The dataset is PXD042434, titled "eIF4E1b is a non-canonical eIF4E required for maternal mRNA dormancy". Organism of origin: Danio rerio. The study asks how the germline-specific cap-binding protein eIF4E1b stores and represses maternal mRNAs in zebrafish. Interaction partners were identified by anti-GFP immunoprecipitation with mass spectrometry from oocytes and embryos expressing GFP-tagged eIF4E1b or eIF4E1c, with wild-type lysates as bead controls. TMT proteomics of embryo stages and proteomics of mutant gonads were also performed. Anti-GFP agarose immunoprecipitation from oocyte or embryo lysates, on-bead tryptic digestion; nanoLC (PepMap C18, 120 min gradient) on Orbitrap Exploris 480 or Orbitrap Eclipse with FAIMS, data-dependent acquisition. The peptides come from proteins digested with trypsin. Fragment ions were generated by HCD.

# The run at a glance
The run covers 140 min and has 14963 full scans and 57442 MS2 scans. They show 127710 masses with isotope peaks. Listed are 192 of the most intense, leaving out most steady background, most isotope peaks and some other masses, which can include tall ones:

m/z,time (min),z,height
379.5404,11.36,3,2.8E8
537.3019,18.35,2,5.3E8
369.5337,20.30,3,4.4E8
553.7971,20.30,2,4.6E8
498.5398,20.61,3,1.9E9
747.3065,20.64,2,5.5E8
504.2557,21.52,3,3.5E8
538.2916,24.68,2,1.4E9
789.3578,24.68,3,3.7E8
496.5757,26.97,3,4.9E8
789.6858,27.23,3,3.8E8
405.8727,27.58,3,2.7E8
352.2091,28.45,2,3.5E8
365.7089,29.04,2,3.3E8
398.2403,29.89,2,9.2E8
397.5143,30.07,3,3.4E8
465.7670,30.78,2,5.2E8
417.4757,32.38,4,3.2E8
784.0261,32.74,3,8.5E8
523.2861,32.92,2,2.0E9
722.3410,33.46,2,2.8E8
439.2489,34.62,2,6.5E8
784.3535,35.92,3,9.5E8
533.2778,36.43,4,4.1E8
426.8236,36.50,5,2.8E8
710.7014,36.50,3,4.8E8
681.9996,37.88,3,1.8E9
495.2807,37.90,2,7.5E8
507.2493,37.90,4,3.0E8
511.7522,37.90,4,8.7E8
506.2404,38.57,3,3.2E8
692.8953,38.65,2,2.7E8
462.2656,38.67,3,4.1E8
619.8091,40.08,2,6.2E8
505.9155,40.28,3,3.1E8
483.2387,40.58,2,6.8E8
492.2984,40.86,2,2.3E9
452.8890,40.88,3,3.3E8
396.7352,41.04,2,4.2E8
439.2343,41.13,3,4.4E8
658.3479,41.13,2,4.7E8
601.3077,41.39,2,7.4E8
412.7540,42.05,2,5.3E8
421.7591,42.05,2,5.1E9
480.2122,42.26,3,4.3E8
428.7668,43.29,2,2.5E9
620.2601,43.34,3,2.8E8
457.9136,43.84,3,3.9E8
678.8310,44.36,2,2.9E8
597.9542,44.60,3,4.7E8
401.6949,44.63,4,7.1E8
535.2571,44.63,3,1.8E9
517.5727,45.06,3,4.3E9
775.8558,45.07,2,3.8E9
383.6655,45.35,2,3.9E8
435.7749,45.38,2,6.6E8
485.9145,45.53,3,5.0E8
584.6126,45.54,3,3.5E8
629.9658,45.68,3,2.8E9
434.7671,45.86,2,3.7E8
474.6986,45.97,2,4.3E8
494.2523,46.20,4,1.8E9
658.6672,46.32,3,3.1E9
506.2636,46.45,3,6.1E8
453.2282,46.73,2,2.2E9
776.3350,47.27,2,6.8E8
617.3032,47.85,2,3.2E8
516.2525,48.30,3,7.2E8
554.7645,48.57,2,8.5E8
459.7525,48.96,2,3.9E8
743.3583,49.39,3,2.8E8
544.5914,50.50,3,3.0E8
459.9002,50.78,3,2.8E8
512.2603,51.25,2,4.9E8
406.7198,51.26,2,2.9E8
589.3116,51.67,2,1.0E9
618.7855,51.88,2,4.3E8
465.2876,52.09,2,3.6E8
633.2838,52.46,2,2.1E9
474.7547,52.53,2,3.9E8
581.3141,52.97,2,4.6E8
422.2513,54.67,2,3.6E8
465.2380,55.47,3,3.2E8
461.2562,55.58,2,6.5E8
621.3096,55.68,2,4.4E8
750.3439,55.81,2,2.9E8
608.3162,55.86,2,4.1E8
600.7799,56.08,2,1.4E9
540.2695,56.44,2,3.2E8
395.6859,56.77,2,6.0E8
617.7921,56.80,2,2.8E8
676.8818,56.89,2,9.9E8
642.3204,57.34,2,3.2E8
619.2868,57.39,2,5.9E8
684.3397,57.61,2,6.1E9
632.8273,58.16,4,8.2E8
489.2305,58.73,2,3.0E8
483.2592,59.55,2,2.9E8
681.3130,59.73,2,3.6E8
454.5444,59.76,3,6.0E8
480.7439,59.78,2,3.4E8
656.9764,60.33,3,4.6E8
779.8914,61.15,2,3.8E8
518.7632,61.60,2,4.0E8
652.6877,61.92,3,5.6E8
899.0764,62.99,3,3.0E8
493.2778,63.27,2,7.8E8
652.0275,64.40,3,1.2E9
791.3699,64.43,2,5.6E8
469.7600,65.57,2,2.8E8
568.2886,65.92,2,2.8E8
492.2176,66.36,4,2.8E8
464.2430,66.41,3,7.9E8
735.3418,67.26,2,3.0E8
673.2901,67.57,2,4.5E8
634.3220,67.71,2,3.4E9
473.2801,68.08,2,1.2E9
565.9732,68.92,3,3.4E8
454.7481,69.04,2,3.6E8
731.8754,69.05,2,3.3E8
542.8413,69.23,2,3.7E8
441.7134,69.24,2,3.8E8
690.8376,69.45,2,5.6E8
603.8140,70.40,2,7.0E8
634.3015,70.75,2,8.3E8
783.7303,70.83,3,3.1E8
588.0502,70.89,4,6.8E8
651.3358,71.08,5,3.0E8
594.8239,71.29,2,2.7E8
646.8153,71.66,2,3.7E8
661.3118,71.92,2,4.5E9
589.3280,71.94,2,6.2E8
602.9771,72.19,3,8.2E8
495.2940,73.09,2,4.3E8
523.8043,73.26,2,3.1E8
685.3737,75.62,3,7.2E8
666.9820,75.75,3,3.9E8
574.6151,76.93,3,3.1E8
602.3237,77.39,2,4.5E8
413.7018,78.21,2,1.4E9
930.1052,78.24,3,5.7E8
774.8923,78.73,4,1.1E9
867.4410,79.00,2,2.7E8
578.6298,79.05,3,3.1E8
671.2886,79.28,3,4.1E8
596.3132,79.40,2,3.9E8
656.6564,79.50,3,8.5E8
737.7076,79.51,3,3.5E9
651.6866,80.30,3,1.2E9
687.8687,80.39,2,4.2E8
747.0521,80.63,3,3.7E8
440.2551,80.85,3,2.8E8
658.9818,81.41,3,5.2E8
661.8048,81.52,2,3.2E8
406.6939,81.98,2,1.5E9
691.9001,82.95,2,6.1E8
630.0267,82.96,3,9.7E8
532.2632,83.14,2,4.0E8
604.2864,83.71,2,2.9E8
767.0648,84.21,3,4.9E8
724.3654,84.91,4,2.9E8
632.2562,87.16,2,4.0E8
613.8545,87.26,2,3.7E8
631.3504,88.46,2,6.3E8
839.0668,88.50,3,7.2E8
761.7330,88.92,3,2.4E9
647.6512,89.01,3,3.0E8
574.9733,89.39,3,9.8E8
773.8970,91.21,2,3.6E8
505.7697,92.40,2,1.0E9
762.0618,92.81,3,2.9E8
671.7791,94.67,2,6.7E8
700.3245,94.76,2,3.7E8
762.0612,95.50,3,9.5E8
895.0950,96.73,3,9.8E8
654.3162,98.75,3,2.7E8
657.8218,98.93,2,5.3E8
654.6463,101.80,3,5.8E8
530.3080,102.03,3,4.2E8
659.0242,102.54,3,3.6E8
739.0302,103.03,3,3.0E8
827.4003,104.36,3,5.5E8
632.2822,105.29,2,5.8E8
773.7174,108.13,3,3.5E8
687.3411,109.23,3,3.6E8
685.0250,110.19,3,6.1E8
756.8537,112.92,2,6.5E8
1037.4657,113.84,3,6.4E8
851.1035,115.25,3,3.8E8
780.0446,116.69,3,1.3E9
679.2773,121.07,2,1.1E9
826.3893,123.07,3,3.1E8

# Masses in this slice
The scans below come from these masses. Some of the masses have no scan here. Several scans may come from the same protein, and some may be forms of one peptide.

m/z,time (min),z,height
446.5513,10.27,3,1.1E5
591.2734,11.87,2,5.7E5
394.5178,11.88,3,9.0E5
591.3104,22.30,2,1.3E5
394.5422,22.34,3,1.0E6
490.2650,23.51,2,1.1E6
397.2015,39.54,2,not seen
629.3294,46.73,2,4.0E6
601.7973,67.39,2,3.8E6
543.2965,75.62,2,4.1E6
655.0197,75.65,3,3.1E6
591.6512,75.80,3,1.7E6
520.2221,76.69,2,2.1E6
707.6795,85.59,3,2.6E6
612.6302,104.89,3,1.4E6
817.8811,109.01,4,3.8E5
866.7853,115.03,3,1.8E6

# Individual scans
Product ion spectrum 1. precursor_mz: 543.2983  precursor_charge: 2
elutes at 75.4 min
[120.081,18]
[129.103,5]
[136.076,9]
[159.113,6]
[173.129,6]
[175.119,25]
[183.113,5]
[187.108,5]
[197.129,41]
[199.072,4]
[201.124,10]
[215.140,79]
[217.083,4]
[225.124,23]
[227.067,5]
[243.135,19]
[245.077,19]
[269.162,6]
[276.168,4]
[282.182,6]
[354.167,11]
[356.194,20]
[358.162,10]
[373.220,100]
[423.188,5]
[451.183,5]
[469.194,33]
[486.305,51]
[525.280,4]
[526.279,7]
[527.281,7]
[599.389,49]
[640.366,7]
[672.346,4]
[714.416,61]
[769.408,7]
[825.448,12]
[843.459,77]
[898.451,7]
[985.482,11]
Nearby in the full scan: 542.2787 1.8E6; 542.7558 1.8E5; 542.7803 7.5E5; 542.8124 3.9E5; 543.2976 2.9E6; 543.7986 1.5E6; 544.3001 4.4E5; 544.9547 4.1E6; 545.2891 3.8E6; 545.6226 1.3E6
Plausible peptides:
* ELEDLLPTR | confident
Protein: DnaJ homolog subfamily A member 2 (dnaja2a, Q7ZUP5)
Marked peaks:
[120.081,18] unassigned
[129.103,5] unassigned
[136.076,9] unassigned
[159.113,6] unassigned
[173.129,6] unassigned
[175.119,25] y_1
[183.113,5] unassigned
[187.108,5] unassigned
[197.129,41] unassigned
[199.072,4] unassigned
[201.124,10] unassigned
[215.140,79] a_2
[217.083,4] internal ED-CO
[225.124,23] b_2-H2O
[227.067,5] internal ED-H2O
[243.135,19] b_2
[245.077,19] internal ED
[269.162,6] unassigned
[276.168,4] y_2
[282.182,6] unassigned
[354.167,11] b_3-H2O
[356.194,20] y_3-NH3
[358.162,10] internal LED
[373.220,100] y_3
[423.188,5] unassigned
[451.183,5] unassigned
[469.194,33] b_4-H2O
[486.305,51] y_4
[525.280,4] unassigned
[526.279,7] unassigned
[527.281,7] unassigned
[599.389,49] y_5
[640.366,7] unassigned
[672.346,4] unassigned
[714.416,61] y_6
[769.408,7] unassigned
[825.448,12] y_7-H2O
[843.459,77] y_7
[898.451,7] unassigned
[985.482,11] unassigned

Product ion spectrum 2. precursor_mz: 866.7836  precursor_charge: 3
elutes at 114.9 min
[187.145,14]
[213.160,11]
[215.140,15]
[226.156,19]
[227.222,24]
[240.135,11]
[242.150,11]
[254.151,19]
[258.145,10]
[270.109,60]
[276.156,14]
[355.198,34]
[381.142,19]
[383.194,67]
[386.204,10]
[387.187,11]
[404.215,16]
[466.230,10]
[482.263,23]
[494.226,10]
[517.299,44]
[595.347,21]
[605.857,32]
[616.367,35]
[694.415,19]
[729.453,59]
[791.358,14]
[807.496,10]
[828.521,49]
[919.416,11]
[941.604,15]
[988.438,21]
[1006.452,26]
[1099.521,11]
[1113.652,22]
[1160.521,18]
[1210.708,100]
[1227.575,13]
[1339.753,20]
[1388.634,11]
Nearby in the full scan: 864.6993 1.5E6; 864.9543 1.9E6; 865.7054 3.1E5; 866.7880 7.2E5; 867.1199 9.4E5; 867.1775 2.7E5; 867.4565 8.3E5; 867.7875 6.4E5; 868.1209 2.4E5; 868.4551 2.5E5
Plausible peptides:
* ITFGGEADQSPGVEPGDIVLVLQEK | confident
Protein: DnaJ homolog subfamily A member 2 (dnaja2a, Q7ZUP5)
Marked peaks:
[187.145,14] a_2
[213.160,11] internal IV
[215.140,15] b_2
[226.156,19] unassigned
[227.222,24] unassigned
[240.135,11] unassigned
[242.150,11] internal LQ
[254.151,19] internal PGV
[258.145,10] y_2-H2O
[270.109,60] internal PGD
[276.156,14] y_2
[355.198,34] unassigned
[381.142,19] unassigned
[383.194,67] internal PGVE
[386.204,10] y_3-H2O
[387.187,11] y_3-NH3
[404.215,16] y_3
[466.230,10] unassigned
[482.263,23] internal PGDIV
[494.226,10] unassigned
[517.299,44] y_4
[595.347,21] internal PGDIVL
[605.857,32] y_11^2
[616.367,35] y_5
[694.415,19] unassigned
[729.453,59] y_6
[791.358,14] b_8
[807.496,10] unassigned
[828.521,49] y_7
[919.416,11] b_9
[941.604,15] y_8
[988.438,21] b_10-H2O
[1006.452,26] b_10
[1099.521,11] unassigned
[1113.652,22] y_10
[1160.521,18] b_12
[1210.708,100] y_11
[1227.575,13] unassigned
[1339.753,20] y_12
[1388.634,11] b_14

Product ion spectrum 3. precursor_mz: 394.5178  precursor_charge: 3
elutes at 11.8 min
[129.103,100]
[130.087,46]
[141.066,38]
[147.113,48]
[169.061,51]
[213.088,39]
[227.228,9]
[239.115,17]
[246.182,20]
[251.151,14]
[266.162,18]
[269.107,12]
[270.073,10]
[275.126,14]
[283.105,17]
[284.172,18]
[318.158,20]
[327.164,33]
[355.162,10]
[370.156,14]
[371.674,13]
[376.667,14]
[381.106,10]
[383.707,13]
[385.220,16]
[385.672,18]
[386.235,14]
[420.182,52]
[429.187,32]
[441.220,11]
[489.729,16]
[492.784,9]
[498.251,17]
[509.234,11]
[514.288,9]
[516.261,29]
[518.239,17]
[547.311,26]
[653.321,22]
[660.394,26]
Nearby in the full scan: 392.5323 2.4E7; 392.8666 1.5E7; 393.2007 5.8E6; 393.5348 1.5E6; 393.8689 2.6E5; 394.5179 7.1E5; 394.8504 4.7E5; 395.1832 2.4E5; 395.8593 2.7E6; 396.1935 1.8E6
Plausible peptides:
* EGNDLHMTHK | confident
Protein: DnaJ homolog subfamily A member 2 (dnaja2a, Q7ZUP5)
Marked peaks:
[129.103,100] y_1-H2O
[130.087,46] y_1-NH3
[141.066,38] unassigned
[147.113,48] y_1
[169.061,51] b_2-H2O
[213.088,39] unassigned
[227.228,9] unassigned
[239.115,17] internal TH
[246.182,20] unassigned
[251.151,14] internal LH
[266.162,18] y_2-H2O
[269.107,12] internal HM
[270.073,10] unassigned
[275.126,14] unassigned
[283.105,17] b_3-H2O
[284.172,18] y_2
[318.158,20] y_5-H2O^2
[327.164,33] y_5^2
[355.162,10] unassigned
[370.156,14] internal HMT
[371.674,13] unassigned
[376.667,14] unassigned
[381.106,10] unassigned
[383.707,13] y_6^2
[385.220,16] y_3
[385.672,18] unassigned
[386.235,14] unassigned
[420.182,52] unassigned
[429.187,32] unassigned
[441.220,11] y_7^2
[489.729,16] y_8-NH3^2
[492.784,9] unassigned
[498.251,17] y_4-H2O
[509.234,11] unassigned
[514.288,9] unassigned
[516.261,29] y_4
[518.239,17] y_9-NH3^2
[547.311,26] unassigned
[653.321,22] y_5
[660.394,26] unassigned

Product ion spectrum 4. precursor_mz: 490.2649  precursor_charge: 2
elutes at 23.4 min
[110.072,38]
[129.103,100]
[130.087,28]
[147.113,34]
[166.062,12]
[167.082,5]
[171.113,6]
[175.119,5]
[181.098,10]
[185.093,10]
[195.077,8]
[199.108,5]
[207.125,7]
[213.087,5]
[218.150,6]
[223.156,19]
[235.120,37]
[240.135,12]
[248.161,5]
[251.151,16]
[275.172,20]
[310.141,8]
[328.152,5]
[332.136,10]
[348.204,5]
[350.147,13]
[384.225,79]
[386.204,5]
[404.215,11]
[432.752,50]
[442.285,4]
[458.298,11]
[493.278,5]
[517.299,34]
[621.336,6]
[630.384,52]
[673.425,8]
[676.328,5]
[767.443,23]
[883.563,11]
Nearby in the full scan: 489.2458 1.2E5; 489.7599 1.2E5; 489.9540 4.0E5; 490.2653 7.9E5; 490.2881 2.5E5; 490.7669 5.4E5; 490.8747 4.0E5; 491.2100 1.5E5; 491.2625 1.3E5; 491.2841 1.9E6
Plausible peptides:
* DPHIIEGAK | confident
Protein: SRA stem-loop-interacting RNA-binding protein (slirp, X1WCD3)
Marked peaks:
[110.072,38] Imm-H
[129.103,100] y_1-H2O
[130.087,28] y_1-NH3
[147.113,34] y_1
[166.062,12] unassigned
[167.082,5] unassigned
[171.113,6] unassigned
[175.119,5] unassigned
[181.098,10] unassigned
[185.093,10] a_2
[195.077,8] b_2-H2O
[199.108,5] unassigned
[207.125,7] internal PH-CO
[213.087,5] b_2
[218.150,6] y_2
[223.156,19] internal HI-CO
[235.120,37] internal PH
[240.135,12] unassigned
[248.161,5] unassigned
[251.151,16] internal HI
[275.172,20] y_3
[310.141,8] unassigned
[328.152,5] unassigned
[332.136,10] b_3-H2O
[348.204,5] internal PHI
[350.147,13] b_3
[384.225,79] y_7^2
[386.204,5] y_4-H2O
[404.215,11] y_4
[432.752,50] y_8^2
[442.285,4] unassigned
[458.298,11] unassigned
[493.278,5] internal HIIE
[517.299,34] y_5
[621.336,6] unassigned
[630.384,52] y_6
[673.425,8] unassigned
[676.328,5] unassigned
[767.443,23] y_7
[883.563,11] unassigned

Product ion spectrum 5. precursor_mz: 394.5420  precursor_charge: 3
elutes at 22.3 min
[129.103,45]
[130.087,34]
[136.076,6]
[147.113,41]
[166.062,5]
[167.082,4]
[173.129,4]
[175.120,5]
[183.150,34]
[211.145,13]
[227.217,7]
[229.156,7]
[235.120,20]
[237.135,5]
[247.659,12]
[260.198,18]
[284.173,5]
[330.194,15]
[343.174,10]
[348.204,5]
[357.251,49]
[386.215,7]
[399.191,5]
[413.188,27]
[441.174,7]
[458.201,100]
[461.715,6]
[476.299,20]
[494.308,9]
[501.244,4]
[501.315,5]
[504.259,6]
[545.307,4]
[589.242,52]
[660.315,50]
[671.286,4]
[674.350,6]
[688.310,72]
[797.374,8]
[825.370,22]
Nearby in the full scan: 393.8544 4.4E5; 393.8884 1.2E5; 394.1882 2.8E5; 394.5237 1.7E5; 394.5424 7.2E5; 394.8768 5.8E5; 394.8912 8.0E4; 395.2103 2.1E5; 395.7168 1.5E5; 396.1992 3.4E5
Plausible peptides:
* RGEDMVHPLK | confident
Protein: DnaJ homolog subfamily A member 2 (dnaja2a, Q7ZUP5)
Marked peaks:
[129.103,45] y_1-H2O
[130.087,34] y_1-NH3
[136.076,6] unassigned
[147.113,41] y_1
[166.062,5] unassigned
[167.082,4] unassigned
[173.129,4] unassigned
[175.120,5] unassigned
[183.150,34] internal PL-CO
[211.145,13] internal PL
[227.217,7] unassigned
[229.156,7] unassigned
[235.120,20] internal HP
[237.135,5] internal VH
[247.659,12] y_4^2
[260.198,18] y_2
[284.173,5] unassigned
[330.194,15] unassigned
[343.174,10] b_3
[348.204,5] internal HPL
[357.251,49] y_3
[386.215,7] unassigned
[399.191,5] unassigned
[413.188,27] b_7^2
[441.174,7] b_4-NH3
[458.201,100] b_4
[461.715,6] b_8^2
[476.299,20] y_4-H2O
[494.308,9] y_4
[501.244,4] unassigned
[501.315,5] unassigned
[504.259,6] y_9-H2O^2
[545.307,4] unassigned
[589.242,52] b_5
[660.315,50] a_6
[671.286,4] b_6-NH3
[674.350,6] unassigned
[688.310,72] b_6
[797.374,8] a_7
[825.370,22] b_7

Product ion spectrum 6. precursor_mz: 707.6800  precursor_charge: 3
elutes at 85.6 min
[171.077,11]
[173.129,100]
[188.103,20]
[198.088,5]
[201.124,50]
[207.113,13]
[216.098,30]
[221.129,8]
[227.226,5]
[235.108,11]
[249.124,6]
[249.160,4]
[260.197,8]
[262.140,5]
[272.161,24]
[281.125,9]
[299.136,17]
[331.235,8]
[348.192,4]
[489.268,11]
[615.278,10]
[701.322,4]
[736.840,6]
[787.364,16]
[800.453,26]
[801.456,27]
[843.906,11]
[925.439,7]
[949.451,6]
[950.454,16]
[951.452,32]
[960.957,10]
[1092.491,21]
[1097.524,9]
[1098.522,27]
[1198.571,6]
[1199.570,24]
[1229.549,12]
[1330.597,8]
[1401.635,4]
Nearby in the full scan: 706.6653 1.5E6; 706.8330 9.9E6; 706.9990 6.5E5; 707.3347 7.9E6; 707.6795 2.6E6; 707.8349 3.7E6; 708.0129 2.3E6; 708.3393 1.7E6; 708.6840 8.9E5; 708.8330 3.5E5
Plausible peptides:
* SLAYLTAATHGMDEEAEALK | confident
Protein: Coatomer subunit alpha (copa, Q6DRK5)
Marked peaks:
[171.077,11] unassigned
[173.129,100] a_2
[188.103,20] unassigned
[198.088,5] unassigned
[201.124,50] b_2
[207.113,13] internal AY-CO
[216.098,30] unassigned
[221.129,8] unassigned
[227.226,5] unassigned
[235.108,11] internal AY
[249.124,6] unassigned
[249.160,4] unassigned
[260.197,8] y_2
[262.140,5] unassigned
[272.161,24] b_3
[281.125,9] unassigned
[299.136,17] unassigned
[331.235,8] y_3
[348.192,4] internal LAY
[489.268,11] unassigned
[615.278,10] y_11^2
[701.322,4] y_13^2
[736.840,6] y_14^2
[787.364,16] y_15^2
[800.453,26] unassigned
[801.456,27] unassigned
[843.906,11] y_16^2
[925.439,7] y_17^2
[949.451,6] unassigned
[950.454,16] unassigned
[951.452,32] unassigned
[960.957,10] y_18^2
[1092.491,21] y_10
[1097.524,9] unassigned
[1098.522,27] unassigned
[1198.571,6] unassigned
[1199.570,24] unassigned
[1229.549,12] y_11
[1330.597,8] y_12
[1401.635,4] y_13

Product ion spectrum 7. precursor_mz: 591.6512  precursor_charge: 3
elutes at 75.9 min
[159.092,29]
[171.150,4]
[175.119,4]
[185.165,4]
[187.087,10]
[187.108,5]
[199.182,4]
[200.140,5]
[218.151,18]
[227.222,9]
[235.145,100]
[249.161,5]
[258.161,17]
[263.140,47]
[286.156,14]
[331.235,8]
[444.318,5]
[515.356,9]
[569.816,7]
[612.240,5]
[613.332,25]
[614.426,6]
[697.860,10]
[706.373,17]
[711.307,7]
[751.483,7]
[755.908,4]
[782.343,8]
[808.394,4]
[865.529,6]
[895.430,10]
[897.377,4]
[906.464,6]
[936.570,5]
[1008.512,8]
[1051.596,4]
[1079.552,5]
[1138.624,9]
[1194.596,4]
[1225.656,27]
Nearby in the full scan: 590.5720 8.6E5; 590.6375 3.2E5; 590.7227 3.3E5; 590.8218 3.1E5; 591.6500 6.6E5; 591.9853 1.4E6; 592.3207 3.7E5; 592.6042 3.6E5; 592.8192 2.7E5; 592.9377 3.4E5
Plausible peptides:
* YVVWSSDANHVALLAK | confident
Protein: Coatomer subunit alpha (copa, Q6DRK5)
Marked peaks:
[159.092,29] Imm-W
[171.150,4] unassigned
[175.119,4] unassigned
[185.165,4] unassigned
[187.087,10] unassigned
[187.108,5] unassigned
[199.182,4] unassigned
[200.140,5] y_2-H2O
[218.151,18] y_2
[227.222,9] unassigned
[235.145,100] a_2
[249.161,5] unassigned
[258.161,17] internal VW-CO
[263.140,47] b_2
[286.156,14] internal VW
[331.235,8] y_3
[444.318,5] y_4
[515.356,9] y_5
[569.816,7] y_11^2
[612.240,5] unassigned
[613.332,25] y_12^2
[614.426,6] y_6
[697.860,10] y_13-NH3^2
[706.373,17] y_13^2
[711.307,7] unassigned
[751.483,7] y_7
[755.908,4] y_14^2
[782.343,8] unassigned
[808.394,4] unassigned
[865.529,6] y_8
[895.430,10] unassigned
[897.377,4] unassigned
[906.464,6] unassigned
[936.570,5] y_9
[1008.512,8] unassigned
[1051.596,4] y_10
[1079.552,5] unassigned
[1138.624,9] y_11
[1194.596,4] unassigned
[1225.656,27] y_12

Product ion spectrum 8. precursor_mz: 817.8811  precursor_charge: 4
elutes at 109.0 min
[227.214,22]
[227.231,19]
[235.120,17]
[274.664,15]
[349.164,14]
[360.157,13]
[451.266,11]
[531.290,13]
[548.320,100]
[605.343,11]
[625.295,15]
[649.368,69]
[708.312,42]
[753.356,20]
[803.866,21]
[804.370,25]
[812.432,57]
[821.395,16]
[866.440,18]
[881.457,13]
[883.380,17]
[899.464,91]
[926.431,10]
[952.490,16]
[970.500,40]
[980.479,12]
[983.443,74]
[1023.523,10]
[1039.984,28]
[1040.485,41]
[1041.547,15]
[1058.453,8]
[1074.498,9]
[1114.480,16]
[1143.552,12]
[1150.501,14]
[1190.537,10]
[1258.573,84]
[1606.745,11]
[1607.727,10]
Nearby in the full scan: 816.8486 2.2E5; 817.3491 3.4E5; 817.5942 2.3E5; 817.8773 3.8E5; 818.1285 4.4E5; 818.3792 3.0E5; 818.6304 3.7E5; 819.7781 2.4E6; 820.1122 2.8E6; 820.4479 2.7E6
Plausible peptides:
* SLTDAHQLNYDPHNPFDIC[+45.9877]AASYTPLYR | probable
Protein: Coatomer subunit alpha (copa, Q6DRK5)
Marked peaks:
[227.214,22] unassigned
[227.231,19] unassigned
[235.120,17] internal PH
[274.664,15] y_4^2
[349.164,14] internal PHN
[360.157,13] internal PFD
[451.266,11] y_3
[531.290,13] y_4-NH3
[548.320,100] y_4
[605.343,11] unassigned
[625.295,15] b_6
[649.368,69] y_5
[708.312,42] internal PHNPFD
[753.356,20] b_7
[803.866,21] b_14^2
[804.370,25] b_14^2+i
[812.432,57] y_6
[821.395,16] unassigned
[866.440,18] b_8
[881.457,13] y_7-H2O
[883.380,17] unassigned
[899.464,91] y_7
[926.431,10] unassigned
[952.490,16] y_8-H2O
[970.500,40] y_8
[980.479,12] b_9
[983.443,74] b_17^2
[1023.523,10] y_9-H2O
[1039.984,28] b_18^2
[1040.485,41] b_18^2+i
[1041.547,15] y_9
[1058.453,8] unassigned
[1074.498,9] unassigned
[1114.480,16] b_19^2
[1143.552,12] b_10
[1150.501,14] unassigned
[1190.537,10] y_10
[1258.573,84] b_11
[1606.745,11] unassigned
[1607.727,10] unassigned

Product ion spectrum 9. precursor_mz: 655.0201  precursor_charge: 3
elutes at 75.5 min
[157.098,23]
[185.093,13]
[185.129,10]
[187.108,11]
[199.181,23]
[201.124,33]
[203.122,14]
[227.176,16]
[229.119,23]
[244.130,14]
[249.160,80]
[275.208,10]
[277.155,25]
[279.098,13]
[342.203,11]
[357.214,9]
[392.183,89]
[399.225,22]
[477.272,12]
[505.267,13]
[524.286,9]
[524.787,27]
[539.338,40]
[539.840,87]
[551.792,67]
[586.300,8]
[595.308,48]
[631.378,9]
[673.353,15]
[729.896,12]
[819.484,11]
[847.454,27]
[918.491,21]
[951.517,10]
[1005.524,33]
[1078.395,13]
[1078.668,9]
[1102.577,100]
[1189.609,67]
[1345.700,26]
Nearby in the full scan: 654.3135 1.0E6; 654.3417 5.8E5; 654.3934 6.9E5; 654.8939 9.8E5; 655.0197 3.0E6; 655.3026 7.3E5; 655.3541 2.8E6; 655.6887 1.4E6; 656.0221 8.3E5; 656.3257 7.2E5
Plausible peptides:
* LYDLLGVSPSASENELKK | possible
* LYDILGVSPSASENELKK | possible
Leucine and isoleucine cannot be told apart here.
Protein: DnaJ homolog subfamily A member 2 (dnaja2a, Q7ZUP5)
Marked peaks, assuming the first:
[157.098,23] internal GV
[185.093,13] internal SP
[185.129,10] unassigned
[187.108,11] internal VS
[199.181,23] internal LL-CO
[201.124,33] internal DL-CO
[203.122,14] unassigned
[227.176,16] internal LL
[229.119,23] internal DL
[244.130,14] internal GVS
[249.160,80] a_2
[275.208,10] y_2
[277.155,25] b_2
[279.098,13] internal YD
[342.203,11] internal DLL
[357.214,9] internal LGVS
[392.183,89] b_3
[399.225,22] internal DLLG
[477.272,12] a_4
[505.267,13] b_4
[524.286,9] unassigned
[524.787,27] unassigned
[539.338,40] unassigned
[539.840,87] unassigned
[551.792,67] y_10^2
[586.300,8] y_11-H2O^2
[595.308,48] y_11^2
[631.378,9] y_5
[673.353,15] y_13^2
[729.896,12] y_14^2
[819.484,11] unassigned
[847.454,27] y_7
[918.491,21] y_8
[951.517,10] unassigned
[1005.524,33] y_9
[1078.395,13] unassigned
[1078.668,9] unassigned
[1102.577,100] y_10
[1189.609,67] y_11
[1345.700,26] y_13

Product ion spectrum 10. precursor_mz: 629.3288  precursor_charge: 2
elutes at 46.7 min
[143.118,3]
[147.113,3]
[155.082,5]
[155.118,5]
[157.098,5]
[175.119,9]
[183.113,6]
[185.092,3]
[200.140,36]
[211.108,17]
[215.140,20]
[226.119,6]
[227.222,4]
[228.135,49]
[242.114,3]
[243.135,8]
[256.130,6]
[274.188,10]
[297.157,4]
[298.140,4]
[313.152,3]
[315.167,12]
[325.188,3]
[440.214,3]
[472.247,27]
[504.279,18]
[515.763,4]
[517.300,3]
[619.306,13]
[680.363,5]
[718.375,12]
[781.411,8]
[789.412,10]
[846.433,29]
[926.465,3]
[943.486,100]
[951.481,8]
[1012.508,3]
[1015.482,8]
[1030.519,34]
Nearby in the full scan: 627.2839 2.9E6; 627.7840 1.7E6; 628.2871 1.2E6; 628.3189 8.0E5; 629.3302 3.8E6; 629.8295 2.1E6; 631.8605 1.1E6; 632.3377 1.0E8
Plausible peptides:
* NLSPGAVDTEVR | confident
Protein: Coatomer subunit alpha (copa, Q6DRK5)
Marked peaks:
[143.118,3] unassigned
[147.113,3] unassigned
[155.082,5] internal PG
[155.118,5] unassigned
[157.098,5] internal SP-CO
[175.119,9] y_1
[183.113,6] unassigned
[185.092,3] internal SP
[200.140,36] a_2
[211.108,17] b_2-NH3
[215.140,20] unassigned
[226.119,6] internal PGA
[227.222,4] unassigned
[228.135,49] b_2
[242.114,3] internal SPG
[243.135,8] unassigned
[256.130,6] unassigned
[274.188,10] y_2
[297.157,4] b_3-H2O
[298.140,4] b_3-NH3
[313.152,3] internal SPGA
[315.167,12] b_3
[325.188,3] internal PGAV
[440.214,3] internal PGAVD
[472.247,27] y_9^2
[504.279,18] y_4
[515.763,4] y_10^2
[517.300,3] unassigned
[619.306,13] y_5
[680.363,5] unassigned
[718.375,12] y_6
[781.411,8] unassigned
[789.412,10] y_7
[846.433,29] y_8
[926.465,3] y_9-NH3
[943.486,100] y_9
[951.481,8] unassigned
[1012.508,3] y_10-H2O
[1015.482,8] unassigned
[1030.519,34] y_10

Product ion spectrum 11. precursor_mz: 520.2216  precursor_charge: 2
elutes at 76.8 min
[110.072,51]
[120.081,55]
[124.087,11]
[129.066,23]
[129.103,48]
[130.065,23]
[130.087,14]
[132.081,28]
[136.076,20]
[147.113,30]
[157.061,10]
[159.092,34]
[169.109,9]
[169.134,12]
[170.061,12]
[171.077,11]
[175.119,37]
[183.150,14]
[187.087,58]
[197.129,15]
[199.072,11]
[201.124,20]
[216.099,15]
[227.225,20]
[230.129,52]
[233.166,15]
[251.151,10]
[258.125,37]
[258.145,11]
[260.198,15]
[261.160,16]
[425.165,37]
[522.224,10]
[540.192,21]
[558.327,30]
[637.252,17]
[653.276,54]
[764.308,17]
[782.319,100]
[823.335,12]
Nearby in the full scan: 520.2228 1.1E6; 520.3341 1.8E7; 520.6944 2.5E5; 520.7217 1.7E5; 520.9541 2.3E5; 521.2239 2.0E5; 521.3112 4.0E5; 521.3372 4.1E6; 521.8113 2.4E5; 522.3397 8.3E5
Plausible peptides:
* AWELDTC[+45.9877]R | probable
Protein: Coatomer subunit alpha (copa, Q6DRK5)
Marked peaks:
[110.072,51] unassigned
[120.081,55] unassigned
[124.087,11] unassigned
[129.066,23] unassigned
[129.103,48] unassigned
[130.065,23] unassigned
[130.087,14] unassigned
[132.081,28] unassigned
[136.076,20] unassigned
[147.113,30] unassigned
[157.061,10] unassigned
[159.092,34] Imm-W
[169.109,9] unassigned
[169.134,12] unassigned
[170.061,12] unassigned
[171.077,11] unassigned
[175.119,37] y_1
[183.150,14] unassigned
[187.087,58] unassigned
[197.129,15] unassigned
[199.072,11] unassigned
[201.124,20] unassigned
[216.099,15] unassigned
[227.225,20] unassigned
[230.129,52] a_2
[233.166,15] unassigned
[251.151,10] unassigned
[258.125,37] b_2
[258.145,11] unassigned
[260.198,15] unassigned
[261.160,16] unassigned
[425.165,37] y_3
[522.224,10] unassigned
[540.192,21] y_4
[558.327,30] unassigned
[637.252,17] unassigned
[653.276,54] y_5
[764.308,17] y_6-H2O
[782.319,100] y_6
[823.335,12] unassigned

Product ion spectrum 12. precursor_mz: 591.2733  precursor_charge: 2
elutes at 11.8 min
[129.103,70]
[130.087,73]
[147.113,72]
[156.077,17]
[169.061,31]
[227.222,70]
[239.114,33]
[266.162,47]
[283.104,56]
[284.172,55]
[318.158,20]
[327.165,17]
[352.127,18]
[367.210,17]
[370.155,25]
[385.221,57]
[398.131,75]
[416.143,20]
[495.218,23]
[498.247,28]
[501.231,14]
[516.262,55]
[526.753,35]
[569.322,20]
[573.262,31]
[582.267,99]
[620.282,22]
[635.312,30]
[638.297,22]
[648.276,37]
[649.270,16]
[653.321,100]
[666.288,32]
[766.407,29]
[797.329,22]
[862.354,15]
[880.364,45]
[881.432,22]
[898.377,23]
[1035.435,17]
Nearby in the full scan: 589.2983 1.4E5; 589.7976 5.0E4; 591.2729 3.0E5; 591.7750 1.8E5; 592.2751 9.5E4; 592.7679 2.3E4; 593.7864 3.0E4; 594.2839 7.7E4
Same neutral mass as scan 3, at another charge and at about the same time. Recurring here: scan 3's y_1, y_2, y_3, y_4, y_5 and y_5^2.
Plausible peptides:
* EGNDLHMTHK | confident
Protein: DnaJ homolog subfamily A member 2 (dnaja2a, Q7ZUP5)
Marked peaks:
[129.103,70] y_1-H2O
[130.087,73] y_1-NH3
[147.113,72] y_1
[156.077,17] unassigned
[169.061,31] b_2-H2O
[227.222,70] unassigned
[239.114,33] internal TH
[266.162,47] y_2-H2O
[283.104,56] b_3-H2O
[284.172,55] y_2
[318.158,20] y_5-H2O^2
[327.165,17] y_5^2
[352.127,18] unassigned
[367.210,17] y_3-H2O
[370.155,25] internal HMT
[385.221,57] y_3
[398.131,75] b_4-H2O
[416.143,20] b_4
[495.218,23] unassigned
[498.247,28] y_8^2
[501.231,14] unassigned
[516.262,55] y_4
[526.753,35] y_9^2
[569.322,20] unassigned
[573.262,31] unassigned
[582.267,99] prec-H2O^2
[620.282,22] unassigned
[635.312,30] y_5-H2O
[638.297,22] unassigned
[648.276,37] b_6-H2O
[649.270,16] unassigned
[653.321,100] y_5
[666.288,32] b_6
[766.407,29] y_6
[797.329,22] b_7
[862.354,15] unassigned
[880.364,45] b_8-H2O
[881.432,22] y_7
[898.377,23] b_8
[1035.435,17] b_9

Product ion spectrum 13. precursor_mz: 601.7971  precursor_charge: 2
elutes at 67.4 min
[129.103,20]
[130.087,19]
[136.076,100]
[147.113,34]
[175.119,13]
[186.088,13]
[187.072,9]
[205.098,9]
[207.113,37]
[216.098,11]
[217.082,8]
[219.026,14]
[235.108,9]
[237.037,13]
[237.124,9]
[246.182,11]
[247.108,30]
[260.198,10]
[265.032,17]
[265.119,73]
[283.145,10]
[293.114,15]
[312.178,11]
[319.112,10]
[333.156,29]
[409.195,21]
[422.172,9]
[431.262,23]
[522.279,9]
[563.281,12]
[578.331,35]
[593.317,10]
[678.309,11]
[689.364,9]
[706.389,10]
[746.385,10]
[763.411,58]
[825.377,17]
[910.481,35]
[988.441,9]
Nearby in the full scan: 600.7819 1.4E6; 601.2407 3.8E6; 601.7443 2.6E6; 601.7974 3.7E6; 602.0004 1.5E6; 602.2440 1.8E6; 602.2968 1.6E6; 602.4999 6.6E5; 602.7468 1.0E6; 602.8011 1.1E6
Plausible peptides:
* EYFGQFGQVK | confident
Protein: SRA stem-loop-interacting RNA-binding protein (slirp, X1WCD3)
Marked peaks:
[129.103,20] y_1-H2O
[130.087,19] y_1-NH3
[136.076,100] Imm-Y
[147.113,34] y_1
[175.119,13] unassigned
[186.088,13] internal GQ
[187.072,9] unassigned
[205.098,9] internal FG
[207.113,37] unassigned
[216.098,11] unassigned
[217.082,8] unassigned
[219.026,14] unassigned
[235.108,9] unassigned
[237.037,13] unassigned
[237.124,9] unassigned
[246.182,11] y_2
[247.108,30] unassigned
[260.198,10] unassigned
[265.032,17] unassigned
[265.119,73] a_2
[283.145,10] unassigned
[293.114,15] b_2
[312.178,11] unassigned
[319.112,10] unassigned
[333.156,29] internal FGQ
[409.195,21] unassigned
[422.172,9] b_3-H2O
[431.262,23] y_4
[522.279,9] unassigned
[563.281,12] unassigned
[578.331,35] y_5
[593.317,10] unassigned
[678.309,11] unassigned
[689.364,9] y_6-NH3
[706.389,10] y_6
[746.385,10] y_7-NH3
[763.411,58] y_7
[825.377,17] unassigned
[910.481,35] y_8
[988.441,9] unassigned

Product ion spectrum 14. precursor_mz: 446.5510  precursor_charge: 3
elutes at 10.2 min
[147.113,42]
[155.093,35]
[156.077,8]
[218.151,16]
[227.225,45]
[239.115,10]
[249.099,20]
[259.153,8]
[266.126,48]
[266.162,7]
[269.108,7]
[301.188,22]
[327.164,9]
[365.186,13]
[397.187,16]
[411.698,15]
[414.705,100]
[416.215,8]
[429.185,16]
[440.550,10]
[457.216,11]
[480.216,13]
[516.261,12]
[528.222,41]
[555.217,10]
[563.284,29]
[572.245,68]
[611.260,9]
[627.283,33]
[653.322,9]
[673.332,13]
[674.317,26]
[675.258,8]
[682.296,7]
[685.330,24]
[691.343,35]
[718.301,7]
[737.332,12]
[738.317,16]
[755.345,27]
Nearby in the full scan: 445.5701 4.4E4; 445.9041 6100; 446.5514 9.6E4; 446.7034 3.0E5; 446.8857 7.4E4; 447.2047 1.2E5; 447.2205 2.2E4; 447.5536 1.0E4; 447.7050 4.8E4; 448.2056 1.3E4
Relative to scan 12, the neutral mass is about 156.10 Da heavier. Shared peaks include scan 12's y_1, y_4, y_5 and y_5^2. Moved by the same mass: scan 12's b_4 to 572.245 (b_5 here).
Plausible peptides:
* REGNDLHMTHK | probable
Protein: DnaJ homolog subfamily A member 2 (dnaja2a, Q7ZUP5)
Marked peaks:
[147.113,42] y_1
[155.093,35] unassigned
[156.077,8] unassigned
[218.151,16] unassigned
[227.225,45] unassigned
[239.115,10] unassigned
[249.099,20] unassigned
[259.153,8] unassigned
[266.126,48] unassigned
[266.162,7] y_2-H2O
[269.108,7] unassigned
[301.188,22] unassigned
[327.164,9] y_5^2
[365.186,13] unassigned
[397.187,16] unassigned
[411.698,15] b_7^2
[414.705,100] unassigned
[416.215,8] unassigned
[429.185,16] unassigned
[440.550,10] prec-H2O^3
[457.216,11] b_4
[480.216,13] unassigned
[516.261,12] y_4
[528.222,41] unassigned
[555.217,10] b_5-NH3
[563.284,29] unassigned
[572.245,68] b_5
[611.260,9] unassigned
[627.283,33] unassigned
[653.322,9] y_5
[673.332,13] unassigned
[674.317,26] unassigned
[675.258,8] unassigned
[682.296,7] unassigned
[685.330,24] b_6
[691.343,35] unassigned
[718.301,7] unassigned
[737.332,12] unassigned
[738.317,16] unassigned
[755.345,27] unassigned

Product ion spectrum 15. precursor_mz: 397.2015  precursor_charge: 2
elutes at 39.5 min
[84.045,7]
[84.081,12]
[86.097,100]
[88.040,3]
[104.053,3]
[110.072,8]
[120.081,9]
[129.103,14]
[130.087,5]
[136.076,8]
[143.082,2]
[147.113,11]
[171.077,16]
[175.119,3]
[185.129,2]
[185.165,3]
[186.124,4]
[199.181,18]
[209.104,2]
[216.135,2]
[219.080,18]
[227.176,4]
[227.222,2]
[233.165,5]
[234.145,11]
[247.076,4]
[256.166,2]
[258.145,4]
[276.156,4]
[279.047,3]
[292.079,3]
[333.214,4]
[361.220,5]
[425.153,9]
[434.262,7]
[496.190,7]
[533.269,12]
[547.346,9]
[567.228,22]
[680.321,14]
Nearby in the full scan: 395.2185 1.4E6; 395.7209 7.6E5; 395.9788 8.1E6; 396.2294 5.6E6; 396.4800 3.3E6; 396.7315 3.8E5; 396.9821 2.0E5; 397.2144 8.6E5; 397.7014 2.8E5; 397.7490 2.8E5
Plausible peptides:
* ILAAC[+45.9877]EK | probable
Protein: Coatomer subunit alpha (copa, Q6DRK5)
Marked peaks:
[84.045,7] Imm-E-H2O
[84.081,12] Imm-K-NH3
[86.097,100] Imm-L/I
[88.040,3] unassigned
[104.053,3] unassigned
[110.072,8] unassigned
[120.081,9] unassigned
[129.103,14] y_1-H2O
[130.087,5] y_1-NH3
[136.076,8] unassigned
[143.082,2] internal AA
[147.113,11] y_1
[171.077,16] unassigned
[175.119,3] unassigned
[185.129,2] internal LA
[185.165,3] unassigned
[186.124,4] unassigned
[199.181,18] a_2
[209.104,2] unassigned
[216.135,2] unassigned
[219.080,18] unassigned
[227.176,4] b_2
[227.222,2] unassigned
[233.165,5] unassigned
[234.145,11] unassigned
[247.076,4] unassigned
[256.166,2] internal LAA
[258.145,4] y_2-H2O
[276.156,4] y_2
[279.047,3] internal C[+45.9877]E
[292.079,3] internal AAC[+45.9877]
[333.214,4] unassigned
[361.220,5] unassigned
[425.153,9] y_3
[434.262,7] unassigned
[496.190,7] y_4
[533.269,12] unassigned
[547.346,9] unassigned
[567.228,22] y_5
[680.321,14] unassigned

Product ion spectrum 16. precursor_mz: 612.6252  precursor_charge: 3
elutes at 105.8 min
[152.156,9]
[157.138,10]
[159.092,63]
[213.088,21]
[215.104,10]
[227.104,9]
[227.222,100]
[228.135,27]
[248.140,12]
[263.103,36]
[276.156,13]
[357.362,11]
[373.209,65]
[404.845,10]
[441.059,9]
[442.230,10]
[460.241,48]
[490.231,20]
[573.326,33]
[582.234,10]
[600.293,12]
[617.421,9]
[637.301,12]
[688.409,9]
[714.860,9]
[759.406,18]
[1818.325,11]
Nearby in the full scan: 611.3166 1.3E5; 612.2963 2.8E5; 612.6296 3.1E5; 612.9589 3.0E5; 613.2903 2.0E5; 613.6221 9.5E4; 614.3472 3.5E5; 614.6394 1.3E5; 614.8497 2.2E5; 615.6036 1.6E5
Plausible peptides:
* FDVQFPDNNWLSPEK | confident
Protein: DnaJ homolog subfamily A member 2 (dnaja2a, Q7ZUP5)
Marked peaks:
[152.156,9] unassigned
[157.138,10] unassigned
[159.092,63] Imm-W
[213.088,21] internal PD
[215.104,10] internal DV
[227.104,9] internal PE
[227.222,100] unassigned
[228.135,27] internal VQ
[248.140,12] unassigned
[263.103,36] b_2
[276.156,13] y_2
[357.362,11] unassigned
[373.209,65] y_3
[404.845,10] unassigned
[441.059,9] unassigned
[442.230,10] y_4-H2O
[460.241,48] y_4
[490.231,20] b_4
[573.326,33] y_5
[582.234,10] unassigned
[600.293,12] y_10^2
[617.421,9] unassigned
[637.301,12] b_5
[688.409,9] unassigned
[714.860,9] unassigned
[759.406,18] y_6
[1818.325,11] unassigned

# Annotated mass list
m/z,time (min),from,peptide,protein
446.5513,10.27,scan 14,REGNDLHMTHK,dnaja2a
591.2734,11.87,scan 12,EGNDLHMTHK,dnaja2a
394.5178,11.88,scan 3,EGNDLHMTHK,dnaja2a
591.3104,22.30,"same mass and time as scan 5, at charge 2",RGEDMVHPLK,dnaja2a
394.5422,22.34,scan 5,RGEDMVHPLK,dnaja2a
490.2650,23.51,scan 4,DPHIIEGAK,slirp
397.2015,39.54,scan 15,ILAAC[+45.9877]EK,copa
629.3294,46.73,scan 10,NLSPGAVDTEVR,copa
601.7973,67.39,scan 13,EYFGQFGQVK,slirp
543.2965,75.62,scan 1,ELEDLLPTR,dnaja2a
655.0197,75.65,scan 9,LYDLLGVSPSASENELKK (I or L uncertain),dnaja2a
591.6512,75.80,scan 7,YVVWSSDANHVALLAK,copa
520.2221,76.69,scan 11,AWELDTC[+45.9877]R,copa
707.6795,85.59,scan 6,SLAYLTAATHGMDEEAEALK,copa
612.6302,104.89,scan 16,FDVQFPDNNWLSPEK,dnaja2a
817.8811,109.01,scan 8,SLTDAHQLNYDPHNPFDIC[+45.9877]AASYTPLYR,copa
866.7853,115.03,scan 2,ITFGGEADQSPGVEPGDIVLVLQEK,dnaja2a

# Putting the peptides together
- Scans 1, 2, 3, 5, 9, 12, 14 and 16: 7 peptides of DnaJ homolog subfamily A member 2 (dnaja2a, Q7ZUP5). These scans cover residues 9-26, 113-122, 232-256, 263-273, 334-348 and 351-359 of its 412 residues.
- Scans 4 and 13: 2 peptides of SRA stem-loop-interacting RNA-binding protein (slirp, X1WCD3). These scans cover residues 31-40 and 74-82 of its 103 residues.
- Scans 6, 7, 8, 10, 11 and 15: 6 peptides of Coatomer subunit alpha (copa, Q6DRK5). These scans cover residues 171-182, 239-246, 493-508, 756-775 and 1144-1178 of its 1224 residues.